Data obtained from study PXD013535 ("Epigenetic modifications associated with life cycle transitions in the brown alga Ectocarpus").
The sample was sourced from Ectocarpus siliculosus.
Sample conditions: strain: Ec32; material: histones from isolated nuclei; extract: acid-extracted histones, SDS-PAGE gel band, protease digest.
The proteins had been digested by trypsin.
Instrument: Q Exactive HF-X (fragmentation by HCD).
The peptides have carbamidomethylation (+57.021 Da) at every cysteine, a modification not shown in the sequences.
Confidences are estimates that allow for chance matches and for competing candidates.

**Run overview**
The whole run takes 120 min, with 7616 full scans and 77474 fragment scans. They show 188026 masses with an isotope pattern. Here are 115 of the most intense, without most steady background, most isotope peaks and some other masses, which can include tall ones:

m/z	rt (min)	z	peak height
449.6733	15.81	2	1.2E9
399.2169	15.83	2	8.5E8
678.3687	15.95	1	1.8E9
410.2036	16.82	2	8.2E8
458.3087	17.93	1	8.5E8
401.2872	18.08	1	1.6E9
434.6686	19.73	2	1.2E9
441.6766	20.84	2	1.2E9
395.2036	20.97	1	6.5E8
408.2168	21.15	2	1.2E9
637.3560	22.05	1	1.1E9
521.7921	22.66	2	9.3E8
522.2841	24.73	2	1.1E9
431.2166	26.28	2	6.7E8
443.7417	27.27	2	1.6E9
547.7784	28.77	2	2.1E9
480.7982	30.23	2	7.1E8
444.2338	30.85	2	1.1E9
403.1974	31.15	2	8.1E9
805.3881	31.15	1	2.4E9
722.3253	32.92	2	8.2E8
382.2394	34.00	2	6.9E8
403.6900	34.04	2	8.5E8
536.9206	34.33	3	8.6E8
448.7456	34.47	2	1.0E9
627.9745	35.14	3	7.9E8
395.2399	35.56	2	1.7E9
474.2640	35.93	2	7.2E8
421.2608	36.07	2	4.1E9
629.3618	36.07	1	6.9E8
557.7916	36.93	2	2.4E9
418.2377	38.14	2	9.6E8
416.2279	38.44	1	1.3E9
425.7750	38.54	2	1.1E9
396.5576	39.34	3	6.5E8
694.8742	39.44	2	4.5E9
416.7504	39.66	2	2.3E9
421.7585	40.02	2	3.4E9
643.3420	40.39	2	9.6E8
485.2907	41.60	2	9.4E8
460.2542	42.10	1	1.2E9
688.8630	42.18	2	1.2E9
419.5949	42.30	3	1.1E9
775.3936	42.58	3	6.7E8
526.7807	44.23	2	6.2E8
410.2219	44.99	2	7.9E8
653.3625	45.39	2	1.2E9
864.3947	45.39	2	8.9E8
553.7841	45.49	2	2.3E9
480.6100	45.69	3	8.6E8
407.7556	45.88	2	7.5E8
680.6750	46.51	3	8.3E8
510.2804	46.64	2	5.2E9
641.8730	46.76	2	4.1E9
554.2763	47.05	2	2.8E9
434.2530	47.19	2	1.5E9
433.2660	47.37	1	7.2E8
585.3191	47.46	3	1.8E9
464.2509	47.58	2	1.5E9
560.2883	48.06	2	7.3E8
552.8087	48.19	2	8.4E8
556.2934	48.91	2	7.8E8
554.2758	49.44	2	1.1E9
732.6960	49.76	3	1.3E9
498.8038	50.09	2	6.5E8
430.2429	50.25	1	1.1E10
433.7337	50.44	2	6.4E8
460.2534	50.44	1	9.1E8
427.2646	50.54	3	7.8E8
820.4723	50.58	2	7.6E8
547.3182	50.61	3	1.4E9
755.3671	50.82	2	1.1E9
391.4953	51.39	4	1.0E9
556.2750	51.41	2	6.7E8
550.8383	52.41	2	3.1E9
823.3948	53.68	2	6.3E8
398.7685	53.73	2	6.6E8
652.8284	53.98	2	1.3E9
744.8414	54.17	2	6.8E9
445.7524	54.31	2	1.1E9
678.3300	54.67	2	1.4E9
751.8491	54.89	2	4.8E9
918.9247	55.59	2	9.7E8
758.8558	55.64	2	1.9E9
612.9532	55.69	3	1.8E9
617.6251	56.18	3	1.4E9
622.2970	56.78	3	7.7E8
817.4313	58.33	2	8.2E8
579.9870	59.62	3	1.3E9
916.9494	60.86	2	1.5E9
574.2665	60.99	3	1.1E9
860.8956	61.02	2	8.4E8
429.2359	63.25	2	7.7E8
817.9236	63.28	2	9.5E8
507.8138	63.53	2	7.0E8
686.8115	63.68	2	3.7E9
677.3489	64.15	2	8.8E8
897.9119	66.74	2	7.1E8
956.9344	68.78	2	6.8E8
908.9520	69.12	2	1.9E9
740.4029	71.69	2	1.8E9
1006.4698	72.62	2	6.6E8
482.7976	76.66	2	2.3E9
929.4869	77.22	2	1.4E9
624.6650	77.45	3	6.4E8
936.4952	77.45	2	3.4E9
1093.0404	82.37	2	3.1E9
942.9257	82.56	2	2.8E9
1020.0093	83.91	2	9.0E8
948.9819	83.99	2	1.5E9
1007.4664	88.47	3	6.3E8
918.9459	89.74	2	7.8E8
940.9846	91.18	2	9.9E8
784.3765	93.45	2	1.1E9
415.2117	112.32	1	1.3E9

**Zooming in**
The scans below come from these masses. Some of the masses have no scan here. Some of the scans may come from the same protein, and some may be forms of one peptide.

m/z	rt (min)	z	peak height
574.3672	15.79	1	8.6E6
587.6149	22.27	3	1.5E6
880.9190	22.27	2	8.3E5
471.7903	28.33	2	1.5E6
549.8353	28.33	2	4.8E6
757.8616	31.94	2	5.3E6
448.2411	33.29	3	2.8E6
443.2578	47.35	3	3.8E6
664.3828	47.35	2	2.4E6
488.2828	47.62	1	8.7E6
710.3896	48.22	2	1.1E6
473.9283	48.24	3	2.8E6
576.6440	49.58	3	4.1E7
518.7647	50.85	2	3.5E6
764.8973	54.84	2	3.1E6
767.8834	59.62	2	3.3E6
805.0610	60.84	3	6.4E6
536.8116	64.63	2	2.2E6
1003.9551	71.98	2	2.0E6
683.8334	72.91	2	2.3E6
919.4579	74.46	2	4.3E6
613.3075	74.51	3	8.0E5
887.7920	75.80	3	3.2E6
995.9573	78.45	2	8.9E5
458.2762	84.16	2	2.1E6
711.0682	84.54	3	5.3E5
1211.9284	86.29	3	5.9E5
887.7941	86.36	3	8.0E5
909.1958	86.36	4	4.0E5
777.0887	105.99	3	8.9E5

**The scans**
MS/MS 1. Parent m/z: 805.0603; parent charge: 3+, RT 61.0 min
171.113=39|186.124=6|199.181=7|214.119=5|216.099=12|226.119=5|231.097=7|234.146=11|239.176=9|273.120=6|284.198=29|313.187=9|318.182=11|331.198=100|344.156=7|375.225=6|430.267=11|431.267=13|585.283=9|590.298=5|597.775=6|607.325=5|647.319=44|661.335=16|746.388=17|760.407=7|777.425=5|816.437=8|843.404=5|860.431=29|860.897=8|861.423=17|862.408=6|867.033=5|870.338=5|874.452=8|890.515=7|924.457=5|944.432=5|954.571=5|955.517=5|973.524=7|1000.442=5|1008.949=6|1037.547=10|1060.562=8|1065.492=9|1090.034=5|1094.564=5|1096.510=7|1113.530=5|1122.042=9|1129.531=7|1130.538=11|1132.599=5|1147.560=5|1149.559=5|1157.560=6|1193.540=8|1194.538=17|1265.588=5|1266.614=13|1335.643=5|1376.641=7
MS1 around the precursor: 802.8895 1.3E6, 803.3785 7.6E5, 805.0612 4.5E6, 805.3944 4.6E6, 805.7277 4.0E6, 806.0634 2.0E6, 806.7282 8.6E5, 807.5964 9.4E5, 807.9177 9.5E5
Top hit: unassigned

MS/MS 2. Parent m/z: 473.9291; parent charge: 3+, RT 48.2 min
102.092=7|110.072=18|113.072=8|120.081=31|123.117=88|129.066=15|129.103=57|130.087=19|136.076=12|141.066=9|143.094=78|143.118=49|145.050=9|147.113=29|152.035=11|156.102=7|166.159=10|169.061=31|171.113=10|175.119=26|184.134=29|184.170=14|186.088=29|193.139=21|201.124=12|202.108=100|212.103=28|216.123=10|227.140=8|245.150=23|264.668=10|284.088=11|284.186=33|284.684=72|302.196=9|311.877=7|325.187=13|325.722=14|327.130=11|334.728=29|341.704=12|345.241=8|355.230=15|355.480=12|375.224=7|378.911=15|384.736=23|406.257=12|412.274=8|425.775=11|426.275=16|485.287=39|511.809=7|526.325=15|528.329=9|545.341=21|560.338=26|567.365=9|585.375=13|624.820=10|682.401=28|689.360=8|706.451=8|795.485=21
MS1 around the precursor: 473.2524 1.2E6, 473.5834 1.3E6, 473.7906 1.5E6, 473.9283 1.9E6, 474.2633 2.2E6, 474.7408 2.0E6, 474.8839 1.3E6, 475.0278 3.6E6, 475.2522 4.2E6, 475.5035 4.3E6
Top hit: GQDPNILHGSIIR
Assignment confidence: secure, 99%
What each peak is:
110.07	imm H
169.06	b2-17
175.12	y1
186.09	b2
284.09	b3-17
341.70	y6^2
511.81	y9^2
545.34	y5
560.34	y10^2
682.40	y6
795.49	y7

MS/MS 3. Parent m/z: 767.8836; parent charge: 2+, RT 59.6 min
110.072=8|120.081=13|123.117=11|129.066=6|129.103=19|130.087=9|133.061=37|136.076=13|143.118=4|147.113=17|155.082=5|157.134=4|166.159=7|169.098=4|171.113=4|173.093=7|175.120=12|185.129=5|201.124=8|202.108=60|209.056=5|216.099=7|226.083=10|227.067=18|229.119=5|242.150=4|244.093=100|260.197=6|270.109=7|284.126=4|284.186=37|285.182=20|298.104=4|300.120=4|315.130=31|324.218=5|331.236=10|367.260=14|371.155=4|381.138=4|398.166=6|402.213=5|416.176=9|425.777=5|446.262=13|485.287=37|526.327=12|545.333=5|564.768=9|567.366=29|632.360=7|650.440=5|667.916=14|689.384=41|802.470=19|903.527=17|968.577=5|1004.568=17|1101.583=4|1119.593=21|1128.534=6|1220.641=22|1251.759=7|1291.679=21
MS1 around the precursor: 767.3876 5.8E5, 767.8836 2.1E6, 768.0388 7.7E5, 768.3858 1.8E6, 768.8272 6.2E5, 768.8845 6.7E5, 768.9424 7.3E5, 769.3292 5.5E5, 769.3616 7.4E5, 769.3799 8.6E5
Top hit: DQATDTTLGSVDALK
Assignment confidence: secure, 99%
What each peak is:
129.10	y1-18
130.09	y1-17
143.12	internal LG-28
147.11	y1
155.08	internal AT-18
157.13	internal AL-28
171.11	internal LG
173.09	internal AT
185.13	internal AL
216.10	a2
226.08	b2-18
227.07	b2-17
244.09	b2
260.20	y2
298.10	b3-17
315.13	b3
331.24	y3
398.17	b4-18
416.18	b4
446.26	y4
545.33	y5
632.36	y6
689.38	y7
802.47	y8
1004.57	y10
1101.58	y11-18
1119.59	y11
1220.64	y12
1291.68	y13

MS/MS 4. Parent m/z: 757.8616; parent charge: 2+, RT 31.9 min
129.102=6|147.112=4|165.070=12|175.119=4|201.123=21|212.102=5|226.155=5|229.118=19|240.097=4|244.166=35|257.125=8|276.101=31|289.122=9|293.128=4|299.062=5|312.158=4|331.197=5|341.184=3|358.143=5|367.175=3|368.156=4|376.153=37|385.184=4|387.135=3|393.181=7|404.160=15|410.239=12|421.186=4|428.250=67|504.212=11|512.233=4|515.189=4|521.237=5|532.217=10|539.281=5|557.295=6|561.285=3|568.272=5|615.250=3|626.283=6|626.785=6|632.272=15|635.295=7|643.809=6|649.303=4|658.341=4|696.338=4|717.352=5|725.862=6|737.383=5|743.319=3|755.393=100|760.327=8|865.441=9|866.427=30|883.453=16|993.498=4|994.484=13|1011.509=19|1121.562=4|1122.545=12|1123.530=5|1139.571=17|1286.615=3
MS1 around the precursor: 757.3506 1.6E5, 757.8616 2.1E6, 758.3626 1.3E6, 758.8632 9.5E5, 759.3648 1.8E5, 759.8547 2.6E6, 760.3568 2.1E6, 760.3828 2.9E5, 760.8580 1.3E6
Top hit: DIM(ox)QQQPTEPSPK
Assignment confidence: secure, 99%
What each peak is:
129.10	y1-18
147.11	y1
201.12	a2
226.16	y2-18
229.12	b2
244.17	y2
257.13	internal QQ
276.10	internal M(ox)Q
312.16	b3-64
331.20	y3
358.14	b3-18
376.15	b3
385.18	internal QQQ
404.16	internal M(ox)QQ
410.24	y4-18
428.25	y4
504.21	b4
512.23	internal PTEPS
532.22	internal M(ox)QQQ
539.28	y5-18
557.30	y5
561.29	y10-18^2
568.27	b5-64
615.25	b5-17
632.27	b5
635.30	y11-17^2
643.81	y11^2
658.34	y6
725.86	precursor-64^2
737.38	y7-18
755.39	y7
760.33	b6
865.44	y8-18
866.43	y8-17
883.45	y8
993.50	y9-18
994.48	y9-17
1011.51	y9
1121.56	y10-18
1122.55	y10-17
1139.57	y10
1286.62	y11

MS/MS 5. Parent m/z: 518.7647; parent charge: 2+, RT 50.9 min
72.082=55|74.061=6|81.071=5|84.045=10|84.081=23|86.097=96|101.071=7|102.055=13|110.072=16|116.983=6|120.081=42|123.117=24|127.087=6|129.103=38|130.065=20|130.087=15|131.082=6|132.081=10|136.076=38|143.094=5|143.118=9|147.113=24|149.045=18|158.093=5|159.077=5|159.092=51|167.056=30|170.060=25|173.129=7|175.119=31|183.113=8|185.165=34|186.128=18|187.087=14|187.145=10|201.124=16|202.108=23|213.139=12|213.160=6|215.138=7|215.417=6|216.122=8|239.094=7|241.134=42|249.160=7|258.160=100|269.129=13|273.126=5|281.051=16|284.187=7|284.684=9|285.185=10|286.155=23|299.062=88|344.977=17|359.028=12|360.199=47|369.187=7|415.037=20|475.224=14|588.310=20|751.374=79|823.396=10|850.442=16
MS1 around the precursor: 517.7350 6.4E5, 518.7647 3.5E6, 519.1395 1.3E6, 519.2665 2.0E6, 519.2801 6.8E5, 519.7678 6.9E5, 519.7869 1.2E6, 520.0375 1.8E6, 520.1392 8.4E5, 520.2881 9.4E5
Top hit: WVYLDGQR
Assignment confidence: secure, 99%
What each peak is:
72.08	imm V
84.05	imm Q-17
86.10	imm L/I
101.07	imm Q
136.08	imm Y
158.09	y1-17
159.09	imm W
175.12	y1
258.16	a2
286.16	b2
360.20	y3
475.22	y4
588.31	y5
751.37	y6
850.44	y7

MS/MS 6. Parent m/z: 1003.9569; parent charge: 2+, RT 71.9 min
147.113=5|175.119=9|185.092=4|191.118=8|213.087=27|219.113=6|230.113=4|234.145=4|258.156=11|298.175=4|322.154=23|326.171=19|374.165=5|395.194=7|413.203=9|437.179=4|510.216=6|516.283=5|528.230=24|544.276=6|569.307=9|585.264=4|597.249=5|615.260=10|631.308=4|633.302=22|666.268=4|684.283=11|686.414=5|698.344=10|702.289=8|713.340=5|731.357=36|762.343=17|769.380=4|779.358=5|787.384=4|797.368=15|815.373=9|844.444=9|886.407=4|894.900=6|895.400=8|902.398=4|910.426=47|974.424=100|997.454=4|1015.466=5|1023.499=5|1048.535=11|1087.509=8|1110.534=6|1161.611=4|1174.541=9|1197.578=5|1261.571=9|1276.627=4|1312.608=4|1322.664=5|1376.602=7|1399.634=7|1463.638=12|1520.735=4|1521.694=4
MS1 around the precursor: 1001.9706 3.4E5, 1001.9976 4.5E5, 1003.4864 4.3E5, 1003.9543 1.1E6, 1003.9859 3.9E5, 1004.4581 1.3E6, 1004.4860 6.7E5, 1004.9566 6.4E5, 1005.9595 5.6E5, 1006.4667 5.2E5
Top hit: AFPDLSDSSIPDEPVDM(ox)R
Assignment confidence: secure, 99%
What each peak is:
175.12	y1
185.09	internal PD-28
191.12	a2
213.09	internal PD
219.11	b2
258.16	y2-64
298.18	internal SIP
322.15	y2
326.17	internal PDL
413.20	internal PDLS
437.18	y3
516.28	a5
528.23	internal PDLSD
544.28	b5
569.31	y5-64
615.26	internal PDLSDS
631.31	b6
633.30	y5
698.34	y6-64
762.34	y6
894.90	y16^2
895.40	y16^2+i
910.43	y8-64
974.42	y8
1015.47	b10-18
1087.51	y9
1174.54	y10
1197.58	y11-64
1261.57	y11
1312.61	y12-64
1376.60	y12
1399.63	y13-64
1463.64	y13

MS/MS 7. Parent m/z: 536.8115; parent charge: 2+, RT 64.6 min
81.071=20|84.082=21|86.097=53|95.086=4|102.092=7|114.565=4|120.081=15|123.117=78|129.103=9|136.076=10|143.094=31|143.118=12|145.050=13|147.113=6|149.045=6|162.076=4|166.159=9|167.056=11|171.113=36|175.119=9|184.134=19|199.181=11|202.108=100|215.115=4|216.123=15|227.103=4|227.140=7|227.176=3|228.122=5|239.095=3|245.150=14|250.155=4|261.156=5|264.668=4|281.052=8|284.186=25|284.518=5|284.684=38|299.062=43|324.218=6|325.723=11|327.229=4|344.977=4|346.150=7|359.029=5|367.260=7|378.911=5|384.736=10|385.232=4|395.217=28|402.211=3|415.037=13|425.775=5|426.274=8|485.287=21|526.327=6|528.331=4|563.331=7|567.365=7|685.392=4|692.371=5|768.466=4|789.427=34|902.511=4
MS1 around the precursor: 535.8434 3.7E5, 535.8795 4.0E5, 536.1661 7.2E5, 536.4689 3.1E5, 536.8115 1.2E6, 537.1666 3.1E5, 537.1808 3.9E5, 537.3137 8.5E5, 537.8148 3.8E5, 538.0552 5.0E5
Top hit: VALPEQFLR
Assignment confidence: secure, 99%
What each peak is:
86.10	imm L/I
120.08	imm F
143.12	a2
171.11	b2
175.12	y1
395.22	y6^2
563.33	y4
692.37	y5
789.43	y6
902.51	y7

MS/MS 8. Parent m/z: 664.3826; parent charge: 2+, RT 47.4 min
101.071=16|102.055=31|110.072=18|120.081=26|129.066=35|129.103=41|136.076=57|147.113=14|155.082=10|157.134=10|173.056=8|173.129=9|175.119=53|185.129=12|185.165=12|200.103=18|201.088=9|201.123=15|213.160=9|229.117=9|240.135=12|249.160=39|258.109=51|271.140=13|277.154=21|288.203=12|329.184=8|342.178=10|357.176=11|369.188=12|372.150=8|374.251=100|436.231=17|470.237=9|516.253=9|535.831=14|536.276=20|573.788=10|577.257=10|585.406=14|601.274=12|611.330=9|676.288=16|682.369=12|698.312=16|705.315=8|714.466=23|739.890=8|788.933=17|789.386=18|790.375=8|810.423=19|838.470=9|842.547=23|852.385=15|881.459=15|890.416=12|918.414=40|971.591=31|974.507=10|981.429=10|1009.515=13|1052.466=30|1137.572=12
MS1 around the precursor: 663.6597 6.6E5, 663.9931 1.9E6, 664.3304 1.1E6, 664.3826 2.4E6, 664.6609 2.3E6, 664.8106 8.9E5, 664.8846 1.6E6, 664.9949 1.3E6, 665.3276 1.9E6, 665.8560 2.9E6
Top hit: GAEVEKEALLLR
Assignment confidence: secure, 99%
What each peak is:
101.07	a2
102.06	imm E
129.07	b2
175.12	y1
258.11	b3
288.20	y2
329.18	a4
357.18	b4
535.83	y9^2
585.41	y5
842.55	y7
971.59	y8
Probable second peptide in the scan: YLAEFQSAEDR, 2+, precursor 664.81. Ions: b2 277.15, y5 577.26, y6 705.32, y7 852.39, y8 981.43, y9 1052.47

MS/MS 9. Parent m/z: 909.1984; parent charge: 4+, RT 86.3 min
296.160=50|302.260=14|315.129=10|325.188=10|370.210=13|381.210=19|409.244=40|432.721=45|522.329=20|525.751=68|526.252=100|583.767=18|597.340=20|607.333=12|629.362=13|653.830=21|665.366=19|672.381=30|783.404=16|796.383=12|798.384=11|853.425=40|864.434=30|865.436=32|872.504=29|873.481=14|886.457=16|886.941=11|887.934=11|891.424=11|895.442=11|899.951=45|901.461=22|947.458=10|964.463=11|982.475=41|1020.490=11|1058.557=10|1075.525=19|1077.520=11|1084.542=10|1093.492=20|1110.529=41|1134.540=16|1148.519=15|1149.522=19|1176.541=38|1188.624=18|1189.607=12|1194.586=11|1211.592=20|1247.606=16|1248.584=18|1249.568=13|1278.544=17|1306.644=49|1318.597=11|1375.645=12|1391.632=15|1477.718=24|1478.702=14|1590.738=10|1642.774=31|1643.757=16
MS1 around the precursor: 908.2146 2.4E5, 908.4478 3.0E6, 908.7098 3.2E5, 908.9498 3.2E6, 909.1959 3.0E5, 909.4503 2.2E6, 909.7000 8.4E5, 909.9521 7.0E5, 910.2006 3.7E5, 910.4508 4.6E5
Top hit: IGAQGAVGEAQTQFGQSVAENIGNPVQEGMGQVFSK
Assignment confidence: probable, 90%
What each peak is:
296.16	y5-17^2
315.13	internal AEN
325.19	internal PVQ
370.21	b4
381.21	y3
597.34	b7
653.83	y12^2
665.37	y6
783.40	b9
853.43	y8
964.46	y9-18
982.48	y9
1093.49	y10-17
1110.53	y10
1194.59	b13-17
1211.59	b13
1306.64	y12
1477.72	y14

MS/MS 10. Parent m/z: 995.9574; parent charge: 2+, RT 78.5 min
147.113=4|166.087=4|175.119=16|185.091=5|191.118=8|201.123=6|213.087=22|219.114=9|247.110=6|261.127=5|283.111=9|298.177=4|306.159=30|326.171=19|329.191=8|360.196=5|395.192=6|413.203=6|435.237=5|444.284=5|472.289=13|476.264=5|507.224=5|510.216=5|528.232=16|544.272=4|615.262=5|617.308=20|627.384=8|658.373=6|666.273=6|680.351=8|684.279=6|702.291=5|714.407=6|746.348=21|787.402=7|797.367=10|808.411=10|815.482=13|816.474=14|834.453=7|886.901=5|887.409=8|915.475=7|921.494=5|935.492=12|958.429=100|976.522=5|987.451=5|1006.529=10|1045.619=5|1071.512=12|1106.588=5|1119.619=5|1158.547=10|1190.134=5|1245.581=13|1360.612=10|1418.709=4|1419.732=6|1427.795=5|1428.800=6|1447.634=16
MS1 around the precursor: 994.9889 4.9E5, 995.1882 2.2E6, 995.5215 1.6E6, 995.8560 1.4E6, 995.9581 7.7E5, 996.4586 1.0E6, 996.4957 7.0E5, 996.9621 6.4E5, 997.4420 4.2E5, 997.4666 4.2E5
Against scan 6, the neutral mass is about 16.00 Da lighter. The peaks in common include that scan's b2, b5 and y1. Shifted by that mass: scan 6's y2 to 306.16, y5 to 617.31, y8 to 958.43, y9 to 1071.51, y10 to 1158.55.
Top hit: AFPDLSDSSIPDEPVDMR
Assignment confidence: secure, 99%
What each peak is:
175.12	y1
185.09	internal PD-28
191.12	a2
201.12	internal LS
213.09	internal PD
219.11	b2
298.18	internal SIP
306.16	y2
326.17	internal PDL
413.20	internal PDLS
528.23	internal PDLSD
544.27	b5
615.26	internal PDLSDS
617.31	y5
746.35	b7
886.90	y16^2
887.41	y16^2+i
958.43	y8
987.45	precursor-17^2
1071.51	y9
1158.55	y10
1245.58	b12
1360.61	y12
1447.63	y13

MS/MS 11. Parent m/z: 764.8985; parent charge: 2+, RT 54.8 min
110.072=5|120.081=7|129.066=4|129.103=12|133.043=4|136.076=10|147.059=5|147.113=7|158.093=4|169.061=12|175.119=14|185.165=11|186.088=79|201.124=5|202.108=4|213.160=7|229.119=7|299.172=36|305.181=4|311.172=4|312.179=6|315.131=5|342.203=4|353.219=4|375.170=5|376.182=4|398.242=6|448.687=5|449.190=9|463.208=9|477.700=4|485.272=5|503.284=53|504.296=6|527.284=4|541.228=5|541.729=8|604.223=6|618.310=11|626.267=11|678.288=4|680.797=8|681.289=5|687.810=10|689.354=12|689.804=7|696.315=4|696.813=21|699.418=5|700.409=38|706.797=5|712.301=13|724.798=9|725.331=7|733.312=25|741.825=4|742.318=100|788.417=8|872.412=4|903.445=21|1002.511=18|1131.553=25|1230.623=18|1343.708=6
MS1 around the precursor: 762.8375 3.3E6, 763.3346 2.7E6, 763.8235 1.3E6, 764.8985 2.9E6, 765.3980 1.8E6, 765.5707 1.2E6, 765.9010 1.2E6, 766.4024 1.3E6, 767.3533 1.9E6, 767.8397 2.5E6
Top hit: GQIVEVDVADPTSAK
Assignment confidence: secure, 99%
What each peak is:
129.10	y1-18
147.11	y1
158.09	a2
169.06	b2-17
185.17	internal IV-28
186.09	b2
201.12	y2-17
213.16	internal IV
229.12	internal VE
299.17	b3
305.18	y3
342.20	internal IVE
398.24	b4
485.27	y5-18
503.28	y5
527.28	b5
618.31	y6
689.35	y7
788.42	y8
903.45	y9
1002.51	y10
1131.55	y11
1230.62	y12
1343.71	y13

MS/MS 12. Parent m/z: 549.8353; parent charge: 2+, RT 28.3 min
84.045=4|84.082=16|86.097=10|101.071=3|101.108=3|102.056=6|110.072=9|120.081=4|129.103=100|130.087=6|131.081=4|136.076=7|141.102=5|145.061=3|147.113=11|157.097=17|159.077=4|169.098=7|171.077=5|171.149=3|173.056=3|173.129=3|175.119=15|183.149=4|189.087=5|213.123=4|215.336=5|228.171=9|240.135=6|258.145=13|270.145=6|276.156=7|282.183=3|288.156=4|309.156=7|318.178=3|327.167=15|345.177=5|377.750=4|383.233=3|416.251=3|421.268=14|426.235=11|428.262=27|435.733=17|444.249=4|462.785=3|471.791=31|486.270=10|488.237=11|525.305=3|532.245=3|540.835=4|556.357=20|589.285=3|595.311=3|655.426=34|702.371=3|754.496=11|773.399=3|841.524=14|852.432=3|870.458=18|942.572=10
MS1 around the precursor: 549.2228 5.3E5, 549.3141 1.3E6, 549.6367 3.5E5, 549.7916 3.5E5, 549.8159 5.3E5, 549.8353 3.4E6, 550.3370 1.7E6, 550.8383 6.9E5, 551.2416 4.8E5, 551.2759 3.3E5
Top hit: GVTSVVKPGVR
Assignment confidence: secure, 99%
What each peak is:
84.08	imm K-17
101.11	imm K
129.10	a2
157.10	b2
171.08	internal TS-18
175.12	y1
189.09	internal TS
228.17	internal VK
240.14	b3-18
258.15	b3
270.15	internal VTS-18
288.16	internal VTS
327.17	b4-18
345.18	b4
377.75	y7^2
416.25	a5
421.27	y8^2
426.24	b5-18
428.26	y4
444.25	b5
462.79	b10^2
471.79	y9^2
525.31	b6-18
540.84	precursor-18^2
556.36	y5
655.43	y6
754.50	y7
841.52	y8
942.57	y9

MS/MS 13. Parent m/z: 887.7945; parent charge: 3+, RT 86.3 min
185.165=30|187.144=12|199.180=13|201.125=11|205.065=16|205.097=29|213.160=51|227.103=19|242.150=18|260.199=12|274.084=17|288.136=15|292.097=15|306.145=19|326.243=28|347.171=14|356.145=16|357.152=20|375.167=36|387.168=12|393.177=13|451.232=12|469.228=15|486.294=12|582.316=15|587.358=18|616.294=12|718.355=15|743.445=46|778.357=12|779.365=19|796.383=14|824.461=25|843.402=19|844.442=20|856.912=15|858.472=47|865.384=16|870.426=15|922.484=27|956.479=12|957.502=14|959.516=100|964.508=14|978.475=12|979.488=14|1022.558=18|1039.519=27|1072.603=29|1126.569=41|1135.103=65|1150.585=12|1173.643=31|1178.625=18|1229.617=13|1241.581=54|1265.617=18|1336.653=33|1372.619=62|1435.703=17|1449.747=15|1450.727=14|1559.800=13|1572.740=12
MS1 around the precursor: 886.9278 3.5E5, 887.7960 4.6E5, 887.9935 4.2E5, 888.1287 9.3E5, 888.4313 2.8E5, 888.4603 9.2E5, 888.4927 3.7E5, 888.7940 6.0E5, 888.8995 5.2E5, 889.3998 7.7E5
Top hit: FGTSPEELLKEEQTLTN(deam)GVQQAIK
Assignment confidence: secure, 99%
What each peak is:
205.10	b2
227.10	internal PE
260.20	y2
288.14	b3-18
306.15	b3
356.15	internal PEE
375.17	b4-18
393.18	b4
469.23	internal PEEL
582.32	internal PEELL
587.36	y5
743.45	y7
843.40	b8-18
844.44	y15^2
858.47	y8
956.48	b9-18
959.52	y9
979.49	b18-18^2
1072.60	y10
1126.57	y20-17^2
1135.10	y20^2
1173.64	y11
1178.63	y21^2
1559.80	y14
1572.74	b14-17

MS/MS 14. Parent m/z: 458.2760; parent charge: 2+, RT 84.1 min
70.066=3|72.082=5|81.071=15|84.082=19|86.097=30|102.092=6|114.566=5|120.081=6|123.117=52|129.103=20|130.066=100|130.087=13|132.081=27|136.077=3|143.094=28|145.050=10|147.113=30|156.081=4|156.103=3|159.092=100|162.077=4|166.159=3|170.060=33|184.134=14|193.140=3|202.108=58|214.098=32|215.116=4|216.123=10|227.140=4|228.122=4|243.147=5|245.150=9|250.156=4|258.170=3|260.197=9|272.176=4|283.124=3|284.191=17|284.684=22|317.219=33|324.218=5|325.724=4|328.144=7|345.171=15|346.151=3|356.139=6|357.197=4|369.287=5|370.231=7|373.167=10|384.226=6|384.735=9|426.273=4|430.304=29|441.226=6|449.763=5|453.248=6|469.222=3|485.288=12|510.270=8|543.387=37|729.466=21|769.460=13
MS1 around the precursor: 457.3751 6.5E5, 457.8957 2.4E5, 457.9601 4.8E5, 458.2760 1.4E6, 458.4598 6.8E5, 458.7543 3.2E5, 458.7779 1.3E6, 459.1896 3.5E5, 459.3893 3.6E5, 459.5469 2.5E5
Top hit: WWILGLK
Assignment confidence: secure, 99%
What each peak is:
84.08	imm K-17
86.10	imm L/I
129.10	y1-18
130.09	y1-17
147.11	y1
159.09	imm W
260.20	y2
317.22	y3
345.17	a2
373.17	b2
430.30	y4
449.76	precursor-17^2
543.39	y5
729.47	y6

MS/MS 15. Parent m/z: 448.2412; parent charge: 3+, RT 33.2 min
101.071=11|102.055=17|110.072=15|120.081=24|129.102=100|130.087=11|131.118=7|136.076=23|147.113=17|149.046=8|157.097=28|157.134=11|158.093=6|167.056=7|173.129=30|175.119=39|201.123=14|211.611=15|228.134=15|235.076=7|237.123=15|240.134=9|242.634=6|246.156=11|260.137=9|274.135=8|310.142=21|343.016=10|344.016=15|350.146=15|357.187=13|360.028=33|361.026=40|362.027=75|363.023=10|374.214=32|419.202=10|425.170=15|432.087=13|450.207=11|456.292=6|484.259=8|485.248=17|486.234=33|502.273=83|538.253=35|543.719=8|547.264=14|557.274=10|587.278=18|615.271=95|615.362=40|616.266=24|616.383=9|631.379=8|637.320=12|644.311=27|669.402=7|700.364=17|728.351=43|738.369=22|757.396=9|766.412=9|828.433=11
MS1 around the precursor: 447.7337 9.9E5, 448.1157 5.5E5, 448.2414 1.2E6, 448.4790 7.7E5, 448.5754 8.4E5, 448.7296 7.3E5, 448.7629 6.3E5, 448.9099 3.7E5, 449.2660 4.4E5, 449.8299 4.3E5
Top hit: REAEEILQQAR
Assignment confidence: secure, 99%
What each peak is:
101.07	imm Q
102.06	imm E
158.09	y1-17
175.12	y1
246.16	y2
357.19	b3
374.21	y3
484.26	y4-18
485.25	b8^2
486.23	b4
502.27	y4
587.28	a5
615.27	b5
615.36	y5
700.36	a6
728.35	b6

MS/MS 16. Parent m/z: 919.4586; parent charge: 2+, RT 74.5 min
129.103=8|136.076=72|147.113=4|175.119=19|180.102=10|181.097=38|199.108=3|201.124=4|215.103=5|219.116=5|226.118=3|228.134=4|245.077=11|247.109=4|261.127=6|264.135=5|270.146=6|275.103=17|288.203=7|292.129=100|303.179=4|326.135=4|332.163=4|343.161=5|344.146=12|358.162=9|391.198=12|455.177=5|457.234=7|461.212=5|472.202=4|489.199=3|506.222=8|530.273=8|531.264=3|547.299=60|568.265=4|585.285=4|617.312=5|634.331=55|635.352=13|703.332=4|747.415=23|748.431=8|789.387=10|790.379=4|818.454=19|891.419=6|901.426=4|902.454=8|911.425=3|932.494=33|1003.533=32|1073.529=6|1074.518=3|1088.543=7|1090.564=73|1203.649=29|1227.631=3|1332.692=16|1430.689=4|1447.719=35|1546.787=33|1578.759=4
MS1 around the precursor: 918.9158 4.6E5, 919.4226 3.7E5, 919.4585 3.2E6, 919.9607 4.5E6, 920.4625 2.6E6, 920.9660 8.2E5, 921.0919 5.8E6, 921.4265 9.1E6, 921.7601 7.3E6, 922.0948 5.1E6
Top hit: YQVDELSANALSPFQR
Assignment confidence: secure, 99%
What each peak is:
136.08	imm Y
175.12	y1
201.12	internal LS
215.10	internal VD
228.13	internal QV
245.08	internal DE
264.14	a2
275.10	b2-17
292.13	b2
303.18	y2
326.14	internal VDE-18
332.16	internal SPF
343.16	internal QVD
344.15	internal VDE
358.16	internal DEL
391.20	b3
472.20	internal QVDE
489.20	b4-17
506.22	b4
530.27	y4-17
547.30	y4
634.33	y5
747.42	y6
818.45	y7
932.49	y8
1003.53	y9
1073.53	y10-17
1090.56	y10
1203.65	y11
1332.69	y12
1430.69	y13-17
1447.72	y13
1546.79	y14

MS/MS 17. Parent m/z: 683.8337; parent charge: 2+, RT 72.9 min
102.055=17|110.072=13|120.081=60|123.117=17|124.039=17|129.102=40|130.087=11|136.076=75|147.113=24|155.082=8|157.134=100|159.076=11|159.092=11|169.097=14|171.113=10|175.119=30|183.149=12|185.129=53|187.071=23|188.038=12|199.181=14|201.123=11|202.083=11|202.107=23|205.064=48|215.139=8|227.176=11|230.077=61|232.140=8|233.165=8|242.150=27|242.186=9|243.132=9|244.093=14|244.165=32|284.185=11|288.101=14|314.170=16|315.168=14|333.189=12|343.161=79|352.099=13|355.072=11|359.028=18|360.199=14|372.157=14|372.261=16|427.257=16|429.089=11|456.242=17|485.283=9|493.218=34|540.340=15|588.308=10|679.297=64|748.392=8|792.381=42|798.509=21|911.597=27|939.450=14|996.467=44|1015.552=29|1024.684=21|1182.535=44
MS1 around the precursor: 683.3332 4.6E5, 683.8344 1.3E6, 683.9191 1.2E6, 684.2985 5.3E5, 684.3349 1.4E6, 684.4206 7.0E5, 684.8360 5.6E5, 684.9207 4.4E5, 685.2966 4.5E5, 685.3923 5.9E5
Top hit: ALGEGFLWCTGR
Assignment confidence: secure, 99%
What each peak is:
102.06	imm E
120.08	imm F
157.13	a2
159.09	imm W
175.12	y1
185.13	b2
232.14	y2
242.15	b3
244.09	internal GEG
333.19	y3
493.22	y4
679.30	y5
792.38	y6
939.45	y7
996.47	y8
1182.54	y10
Probable second peptide in the scan: NDIILAELLKPK, 2+, precursor 683.92. Ions: y1 147.11, b2 230.08, y2 244.17, b3 343.16, y3 372.26, b4 456.24, y7 798.51, y8 911.60

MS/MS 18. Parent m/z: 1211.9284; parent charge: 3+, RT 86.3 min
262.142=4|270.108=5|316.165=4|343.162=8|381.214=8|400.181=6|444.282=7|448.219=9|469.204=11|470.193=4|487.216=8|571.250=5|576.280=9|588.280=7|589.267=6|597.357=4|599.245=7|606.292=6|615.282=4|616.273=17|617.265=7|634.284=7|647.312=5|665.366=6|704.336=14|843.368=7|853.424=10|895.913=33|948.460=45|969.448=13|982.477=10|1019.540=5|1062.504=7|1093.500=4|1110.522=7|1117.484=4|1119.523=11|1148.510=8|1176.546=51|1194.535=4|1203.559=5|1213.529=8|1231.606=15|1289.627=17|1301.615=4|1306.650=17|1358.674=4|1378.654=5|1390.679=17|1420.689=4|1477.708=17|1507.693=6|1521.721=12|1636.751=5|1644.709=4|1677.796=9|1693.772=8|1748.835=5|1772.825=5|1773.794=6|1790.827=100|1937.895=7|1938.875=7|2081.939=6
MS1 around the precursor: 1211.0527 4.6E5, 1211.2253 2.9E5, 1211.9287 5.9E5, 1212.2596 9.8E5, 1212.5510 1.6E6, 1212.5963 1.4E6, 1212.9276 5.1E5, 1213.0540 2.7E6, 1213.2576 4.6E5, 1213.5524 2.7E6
The same neutral mass as scan 9, in a different charge state and at about the same time. Shared peaks include that scan's y3, y6, y8, y10, y12 and y14.
Top hit: IGAQGAVGEAQTQFGQSVAENIGNPVQEGMGQVFSK
Assignment confidence: probable, 90%
What each peak is:
381.21	y3
665.37	y6
853.42	y8
1093.50	y10-17
1110.52	y10
1203.56	y23-17^2
1289.63	y12-17
1306.65	y12
1358.67	b14
1390.68	y26^2
1420.69	y13
1477.71	y14
Probable second peptide in the scan: NVEGSFPGDMTIGGNPFGAQWDK, 2+, precursor 1212.55. Ions: y2 262.14, b3 343.16, b4 400.18, y3 448.22, b5 487.22, y4 576.28, b6 634.28, y5 647.31, y6 704.34, y8 948.46, y9 1062.50, y10 1119.52, y11 1176.55, y14 1521.72, y15 1636.75, y16 1693.77, y17 1790.83, y18 1937.90, y20 2081.94

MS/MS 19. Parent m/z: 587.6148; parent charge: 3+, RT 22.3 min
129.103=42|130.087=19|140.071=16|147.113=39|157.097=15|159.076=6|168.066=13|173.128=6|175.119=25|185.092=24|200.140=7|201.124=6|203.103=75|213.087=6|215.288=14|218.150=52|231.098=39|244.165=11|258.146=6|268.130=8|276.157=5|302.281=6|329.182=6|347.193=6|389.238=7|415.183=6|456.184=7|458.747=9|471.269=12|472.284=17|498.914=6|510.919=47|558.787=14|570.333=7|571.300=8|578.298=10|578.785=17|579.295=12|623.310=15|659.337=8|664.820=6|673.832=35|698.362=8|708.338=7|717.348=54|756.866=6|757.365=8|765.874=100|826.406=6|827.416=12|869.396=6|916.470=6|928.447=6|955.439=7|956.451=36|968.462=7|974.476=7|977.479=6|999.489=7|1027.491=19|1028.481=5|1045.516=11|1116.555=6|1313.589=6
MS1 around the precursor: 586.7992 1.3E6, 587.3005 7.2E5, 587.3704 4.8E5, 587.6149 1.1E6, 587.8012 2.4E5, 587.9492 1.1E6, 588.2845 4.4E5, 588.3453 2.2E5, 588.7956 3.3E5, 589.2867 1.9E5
Top hit: TEPSTEAETRPAGSEAK
Assignment confidence: secure, 99%
What each peak is:
129.10	y1-18
130.09	y1-17
147.11	y1
157.10	internal PS-28
185.09	internal PS
200.14	y2-18
201.12	y2-17
203.10	a2
213.09	b2-18
218.15	y2
231.10	b2
329.18	y3-18
347.19	y3
415.18	b4
458.75	y9^2
510.92	y15^3
558.79	y11^2
623.31	y12^2
659.34	y7
664.82	y13-18^2
673.83	y13^2
708.34	y14-18^2
717.35	y14^2
756.87	y15-18^2
757.37	y15-17^2
765.87	y15^2

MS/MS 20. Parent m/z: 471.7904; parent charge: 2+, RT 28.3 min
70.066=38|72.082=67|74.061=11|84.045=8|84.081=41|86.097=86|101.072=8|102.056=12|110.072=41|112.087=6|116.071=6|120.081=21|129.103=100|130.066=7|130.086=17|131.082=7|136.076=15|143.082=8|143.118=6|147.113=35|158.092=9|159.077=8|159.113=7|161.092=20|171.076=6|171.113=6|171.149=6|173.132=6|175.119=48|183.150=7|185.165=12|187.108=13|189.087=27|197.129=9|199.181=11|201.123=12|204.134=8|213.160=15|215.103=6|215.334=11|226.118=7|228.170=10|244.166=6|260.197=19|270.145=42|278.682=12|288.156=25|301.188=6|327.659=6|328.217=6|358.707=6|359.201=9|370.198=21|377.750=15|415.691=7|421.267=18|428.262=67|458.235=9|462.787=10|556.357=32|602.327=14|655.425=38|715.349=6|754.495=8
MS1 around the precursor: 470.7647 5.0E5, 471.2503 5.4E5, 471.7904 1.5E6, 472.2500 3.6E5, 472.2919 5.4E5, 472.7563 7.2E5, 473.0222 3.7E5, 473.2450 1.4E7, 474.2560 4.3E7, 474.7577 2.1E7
Against scan 12, the neutral mass is about 156.09 Da lighter. The two peak together, so the shorter may have broken off the longer in the ion source. The peaks in common include scan 12's y1, y4, y5, y6, y7, y7^2 and y8^2. Shifted by that mass: scan 12's b4 to 189.09 (b2 here), b5 to 288.16 (b3 here).
Top hit: TSVVKPGVR
Assignment confidence: secure, 99%
What each peak is:
70.07	imm P
72.08	imm V
74.06	a1
84.08	imm K-17
112.09	imm R-17
158.09	y1-17
159.11	internal SV-28
161.09	a2
171.08	b2-18
175.12	y1
187.11	internal SV
189.09	b2
228.17	internal VK
270.15	b3-18
278.68	y5^2
288.16	b3
328.22	y6^2
377.75	y7^2
421.27	y8^2
428.26	y4
462.79	precursor-18^2
556.36	y5
655.43	y6
754.50	y7

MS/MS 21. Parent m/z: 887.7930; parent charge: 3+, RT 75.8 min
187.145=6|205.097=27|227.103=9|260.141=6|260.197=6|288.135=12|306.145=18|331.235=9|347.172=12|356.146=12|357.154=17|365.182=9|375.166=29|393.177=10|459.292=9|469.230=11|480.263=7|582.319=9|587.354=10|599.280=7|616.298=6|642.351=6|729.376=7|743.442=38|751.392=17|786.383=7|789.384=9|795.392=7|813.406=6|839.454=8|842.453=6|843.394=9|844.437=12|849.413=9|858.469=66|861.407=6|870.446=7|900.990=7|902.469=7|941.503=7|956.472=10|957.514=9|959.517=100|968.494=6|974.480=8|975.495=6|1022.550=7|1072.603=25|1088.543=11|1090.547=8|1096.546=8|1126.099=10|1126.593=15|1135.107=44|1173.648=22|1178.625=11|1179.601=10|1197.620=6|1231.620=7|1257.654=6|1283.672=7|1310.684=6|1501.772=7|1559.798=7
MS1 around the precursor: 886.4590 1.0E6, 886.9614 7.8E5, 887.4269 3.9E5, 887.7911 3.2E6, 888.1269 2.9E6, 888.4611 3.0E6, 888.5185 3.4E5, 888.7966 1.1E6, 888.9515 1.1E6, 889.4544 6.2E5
Same precursor as scan 13, but 11 min earlier. Recurring here: scan 13's y8, y9, y10, y11, y14, y15^2, y20^2 and y21^2.
Top hit: FGTSPEELLKEEQTLTN(deam)GVQQAIK
Assignment confidence: secure, 99%
What each peak is:
205.10	b2
227.10	internal PE
260.20	y2
288.14	b3-18
306.15	b3
331.24	y3
356.15	internal PEE
365.18	a4
375.17	b4-18
393.18	b4
459.29	y4
469.23	internal PEEL
480.26	y9^2
587.35	y5
642.35	y12-18^2
743.44	y7
786.38	b14-18^2
795.39	b14^2
843.39	b8-18
844.44	y15^2
858.47	y8
861.41	b8
900.99	y16^2
941.50	y9-18
956.47	b9-18
959.52	y9
974.48	b9
1072.60	y10
1126.10	y20-18^2
1126.59	y20-17^2
1135.11	y20^2
1173.65	y11
1178.63	y21^2
1231.62	b11
1257.65	y23^2
1559.80	y14

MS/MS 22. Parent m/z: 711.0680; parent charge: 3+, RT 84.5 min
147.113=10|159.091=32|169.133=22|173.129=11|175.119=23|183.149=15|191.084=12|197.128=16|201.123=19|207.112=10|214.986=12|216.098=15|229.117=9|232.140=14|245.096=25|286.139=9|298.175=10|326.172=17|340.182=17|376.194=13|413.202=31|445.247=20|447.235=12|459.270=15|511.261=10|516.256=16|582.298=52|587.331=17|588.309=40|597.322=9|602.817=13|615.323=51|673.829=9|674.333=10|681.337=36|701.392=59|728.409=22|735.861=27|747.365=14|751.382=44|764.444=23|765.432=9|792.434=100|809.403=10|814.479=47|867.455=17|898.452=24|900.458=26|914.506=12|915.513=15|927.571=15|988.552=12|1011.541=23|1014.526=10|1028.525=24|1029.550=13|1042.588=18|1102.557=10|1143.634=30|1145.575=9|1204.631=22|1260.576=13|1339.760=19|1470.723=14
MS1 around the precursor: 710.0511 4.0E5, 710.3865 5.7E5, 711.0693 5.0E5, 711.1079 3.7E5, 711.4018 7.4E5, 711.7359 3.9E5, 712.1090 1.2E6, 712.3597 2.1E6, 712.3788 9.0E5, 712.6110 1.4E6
Top hit: REPGAAPLPVTDILLENLGR
Assignment confidence: secure, 99%
What each peak is:
169.13	internal PV-28
173.13	internal VT-28
175.12	y1
197.13	internal PV
201.12	internal VT
229.12	internal DI
232.14	y2
298.18	internal PVT
340.18	b7^2
413.20	internal PVTD
445.25	b9^2
459.27	y4
511.26	b5
582.30	b6
588.31	y5
602.82	b12^2
701.39	y6
764.44	a8
792.43	b8
814.48	y7
988.55	b10
1042.59	y9
1143.63	y10
1204.63	b12
1339.76	y12

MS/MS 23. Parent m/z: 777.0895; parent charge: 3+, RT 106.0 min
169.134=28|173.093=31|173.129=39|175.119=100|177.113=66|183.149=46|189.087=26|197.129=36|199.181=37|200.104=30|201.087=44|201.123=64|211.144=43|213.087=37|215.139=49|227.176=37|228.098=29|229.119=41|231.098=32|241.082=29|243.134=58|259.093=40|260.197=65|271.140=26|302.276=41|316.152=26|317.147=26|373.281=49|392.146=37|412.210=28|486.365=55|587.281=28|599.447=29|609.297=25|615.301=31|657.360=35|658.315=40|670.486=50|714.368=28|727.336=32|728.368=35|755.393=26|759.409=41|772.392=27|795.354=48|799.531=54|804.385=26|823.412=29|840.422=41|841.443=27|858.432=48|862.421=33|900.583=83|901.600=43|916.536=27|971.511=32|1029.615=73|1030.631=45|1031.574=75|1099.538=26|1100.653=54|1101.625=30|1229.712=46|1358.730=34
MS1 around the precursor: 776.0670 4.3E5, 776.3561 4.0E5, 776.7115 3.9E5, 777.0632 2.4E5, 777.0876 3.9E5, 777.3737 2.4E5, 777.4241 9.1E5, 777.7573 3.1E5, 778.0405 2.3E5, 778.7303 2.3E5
Top hit: STGAAQAASLLEEAETEALLILK
Assignment confidence: secure, 99%
What each peak is:
189.09	b2
200.10	internal GAA
228.10	b3-18
260.20	y2
271.14	internal AAQ
317.15	b4
373.28	y3
486.37	y4
587.28	b7
599.45	y5
658.32	b8
670.49	y6
727.34	b9-18
799.53	y7
840.42	b10-18
858.43	b10
900.58	y8
971.51	b11
1029.62	y9
1100.65	y10
1229.71	y11
1358.73	y12

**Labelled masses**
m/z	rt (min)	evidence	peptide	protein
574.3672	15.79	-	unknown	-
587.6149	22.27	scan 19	TEPSTEAETRPAGSEAK	Uncharacterized protein (D7FJ04)
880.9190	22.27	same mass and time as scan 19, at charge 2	TEPSTEAETRPAGSEAK	Uncharacterized protein (D7FJ04)
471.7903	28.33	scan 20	TSVVKPGVR	Uncharacterized protein (D7FJ04)
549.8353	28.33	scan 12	GVTSVVKPGVR	Uncharacterized protein (D7FJ04)
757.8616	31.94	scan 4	DIM(ox)QQQPTEPSPK	Uncharacterized protein (D7FJ04)
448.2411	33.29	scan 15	REAEEILQQAR	Uncharacterized protein (D7FJ04)
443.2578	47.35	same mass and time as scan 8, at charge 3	GAEVEKEALLLR	Uncharacterized protein (D7FJ04)
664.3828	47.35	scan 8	GAEVEKEALLLR	Uncharacterized protein (D7FJ04)
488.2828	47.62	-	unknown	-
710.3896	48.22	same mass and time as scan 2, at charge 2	GQDPNILHGSIIR	WSC domain-containing protein (D7FJN8)
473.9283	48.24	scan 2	GQDPNILHGSIIR	WSC domain-containing protein (D7FJN8)
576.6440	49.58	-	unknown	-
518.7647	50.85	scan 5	WVYLDGQR	Uncharacterized protein (D7FJ04)
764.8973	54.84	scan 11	GQIVEVDVADPTSAK	WSC domain-containing protein (D7FJN8)
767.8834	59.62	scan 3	DQATDTTLGSVDALK	Uncharacterized protein (D7FJ04)
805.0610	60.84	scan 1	unknown	-
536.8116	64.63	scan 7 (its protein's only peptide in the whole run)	VALPEQFLR	CUE domain-containing protein (D7G1U7) (rests on one peptide)
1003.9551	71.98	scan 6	AFPDLSDSSIPDEPVDM(ox)R	WSC domain-containing protein (D7FJN8)
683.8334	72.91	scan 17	ALGEGFLWCTGR	WSC domain-containing protein (D7FJN8)
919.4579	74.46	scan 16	YQVDELSANALSPFQR	Uncharacterized protein (D7FJ04)
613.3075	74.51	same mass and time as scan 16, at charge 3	YQVDELSANALSPFQR	Uncharacterized protein (D7FJ04)
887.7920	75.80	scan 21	FGTSPEELLKEEQTLTN(deam)GVQQAIK	Uncharacterized protein (D7FJ04)
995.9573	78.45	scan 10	AFPDLSDSSIPDEPVDMR	WSC domain-containing protein (D7FJN8)
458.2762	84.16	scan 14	WWILGLK	WSC domain-containing protein (D7FJN8)
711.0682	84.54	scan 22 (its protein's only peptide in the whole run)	REPGAAPLPVTDILLENLGR	Uncharacterized protein (D8LI13) (rests on one peptide)
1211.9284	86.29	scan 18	IGAQGAVGEAQTQFGQSVAENIGNPVQEGMGQVFSK	Uncharacterized protein (D7FJ04)
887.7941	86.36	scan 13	FGTSPEELLKEEQTLTN(deam)GVQQAIK	Uncharacterized protein (D7FJ04)
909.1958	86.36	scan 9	IGAQGAVGEAQTQFGQSVAENIGNPVQEGMGQVFSK	Uncharacterized protein (D7FJ04)
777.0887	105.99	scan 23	STGAAQAASLLEEAETEALLILK	Uncharacterized protein (D7FJ04)

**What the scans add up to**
- Scans 2, 6, 10, 11, 14 and 17: 5 peptides of WSC domain-containing protein (Esi_0135_0043, D7FJN8). These scans cover residues 162-179, 187-208, 326-338 and 975-986 of its 1098 residues.
- Scans 3, 4, 5, 8, 9, 12, 13, 15, 16, 18, 19, 20, 21 and 23: 12 peptides of Uncharacterized protein (Esi_0125_0028, D7FJ04). These scans cover residues 74-104, 122-181, 287-294, 322-345, 369-414 and 418-434 of its 448 residues.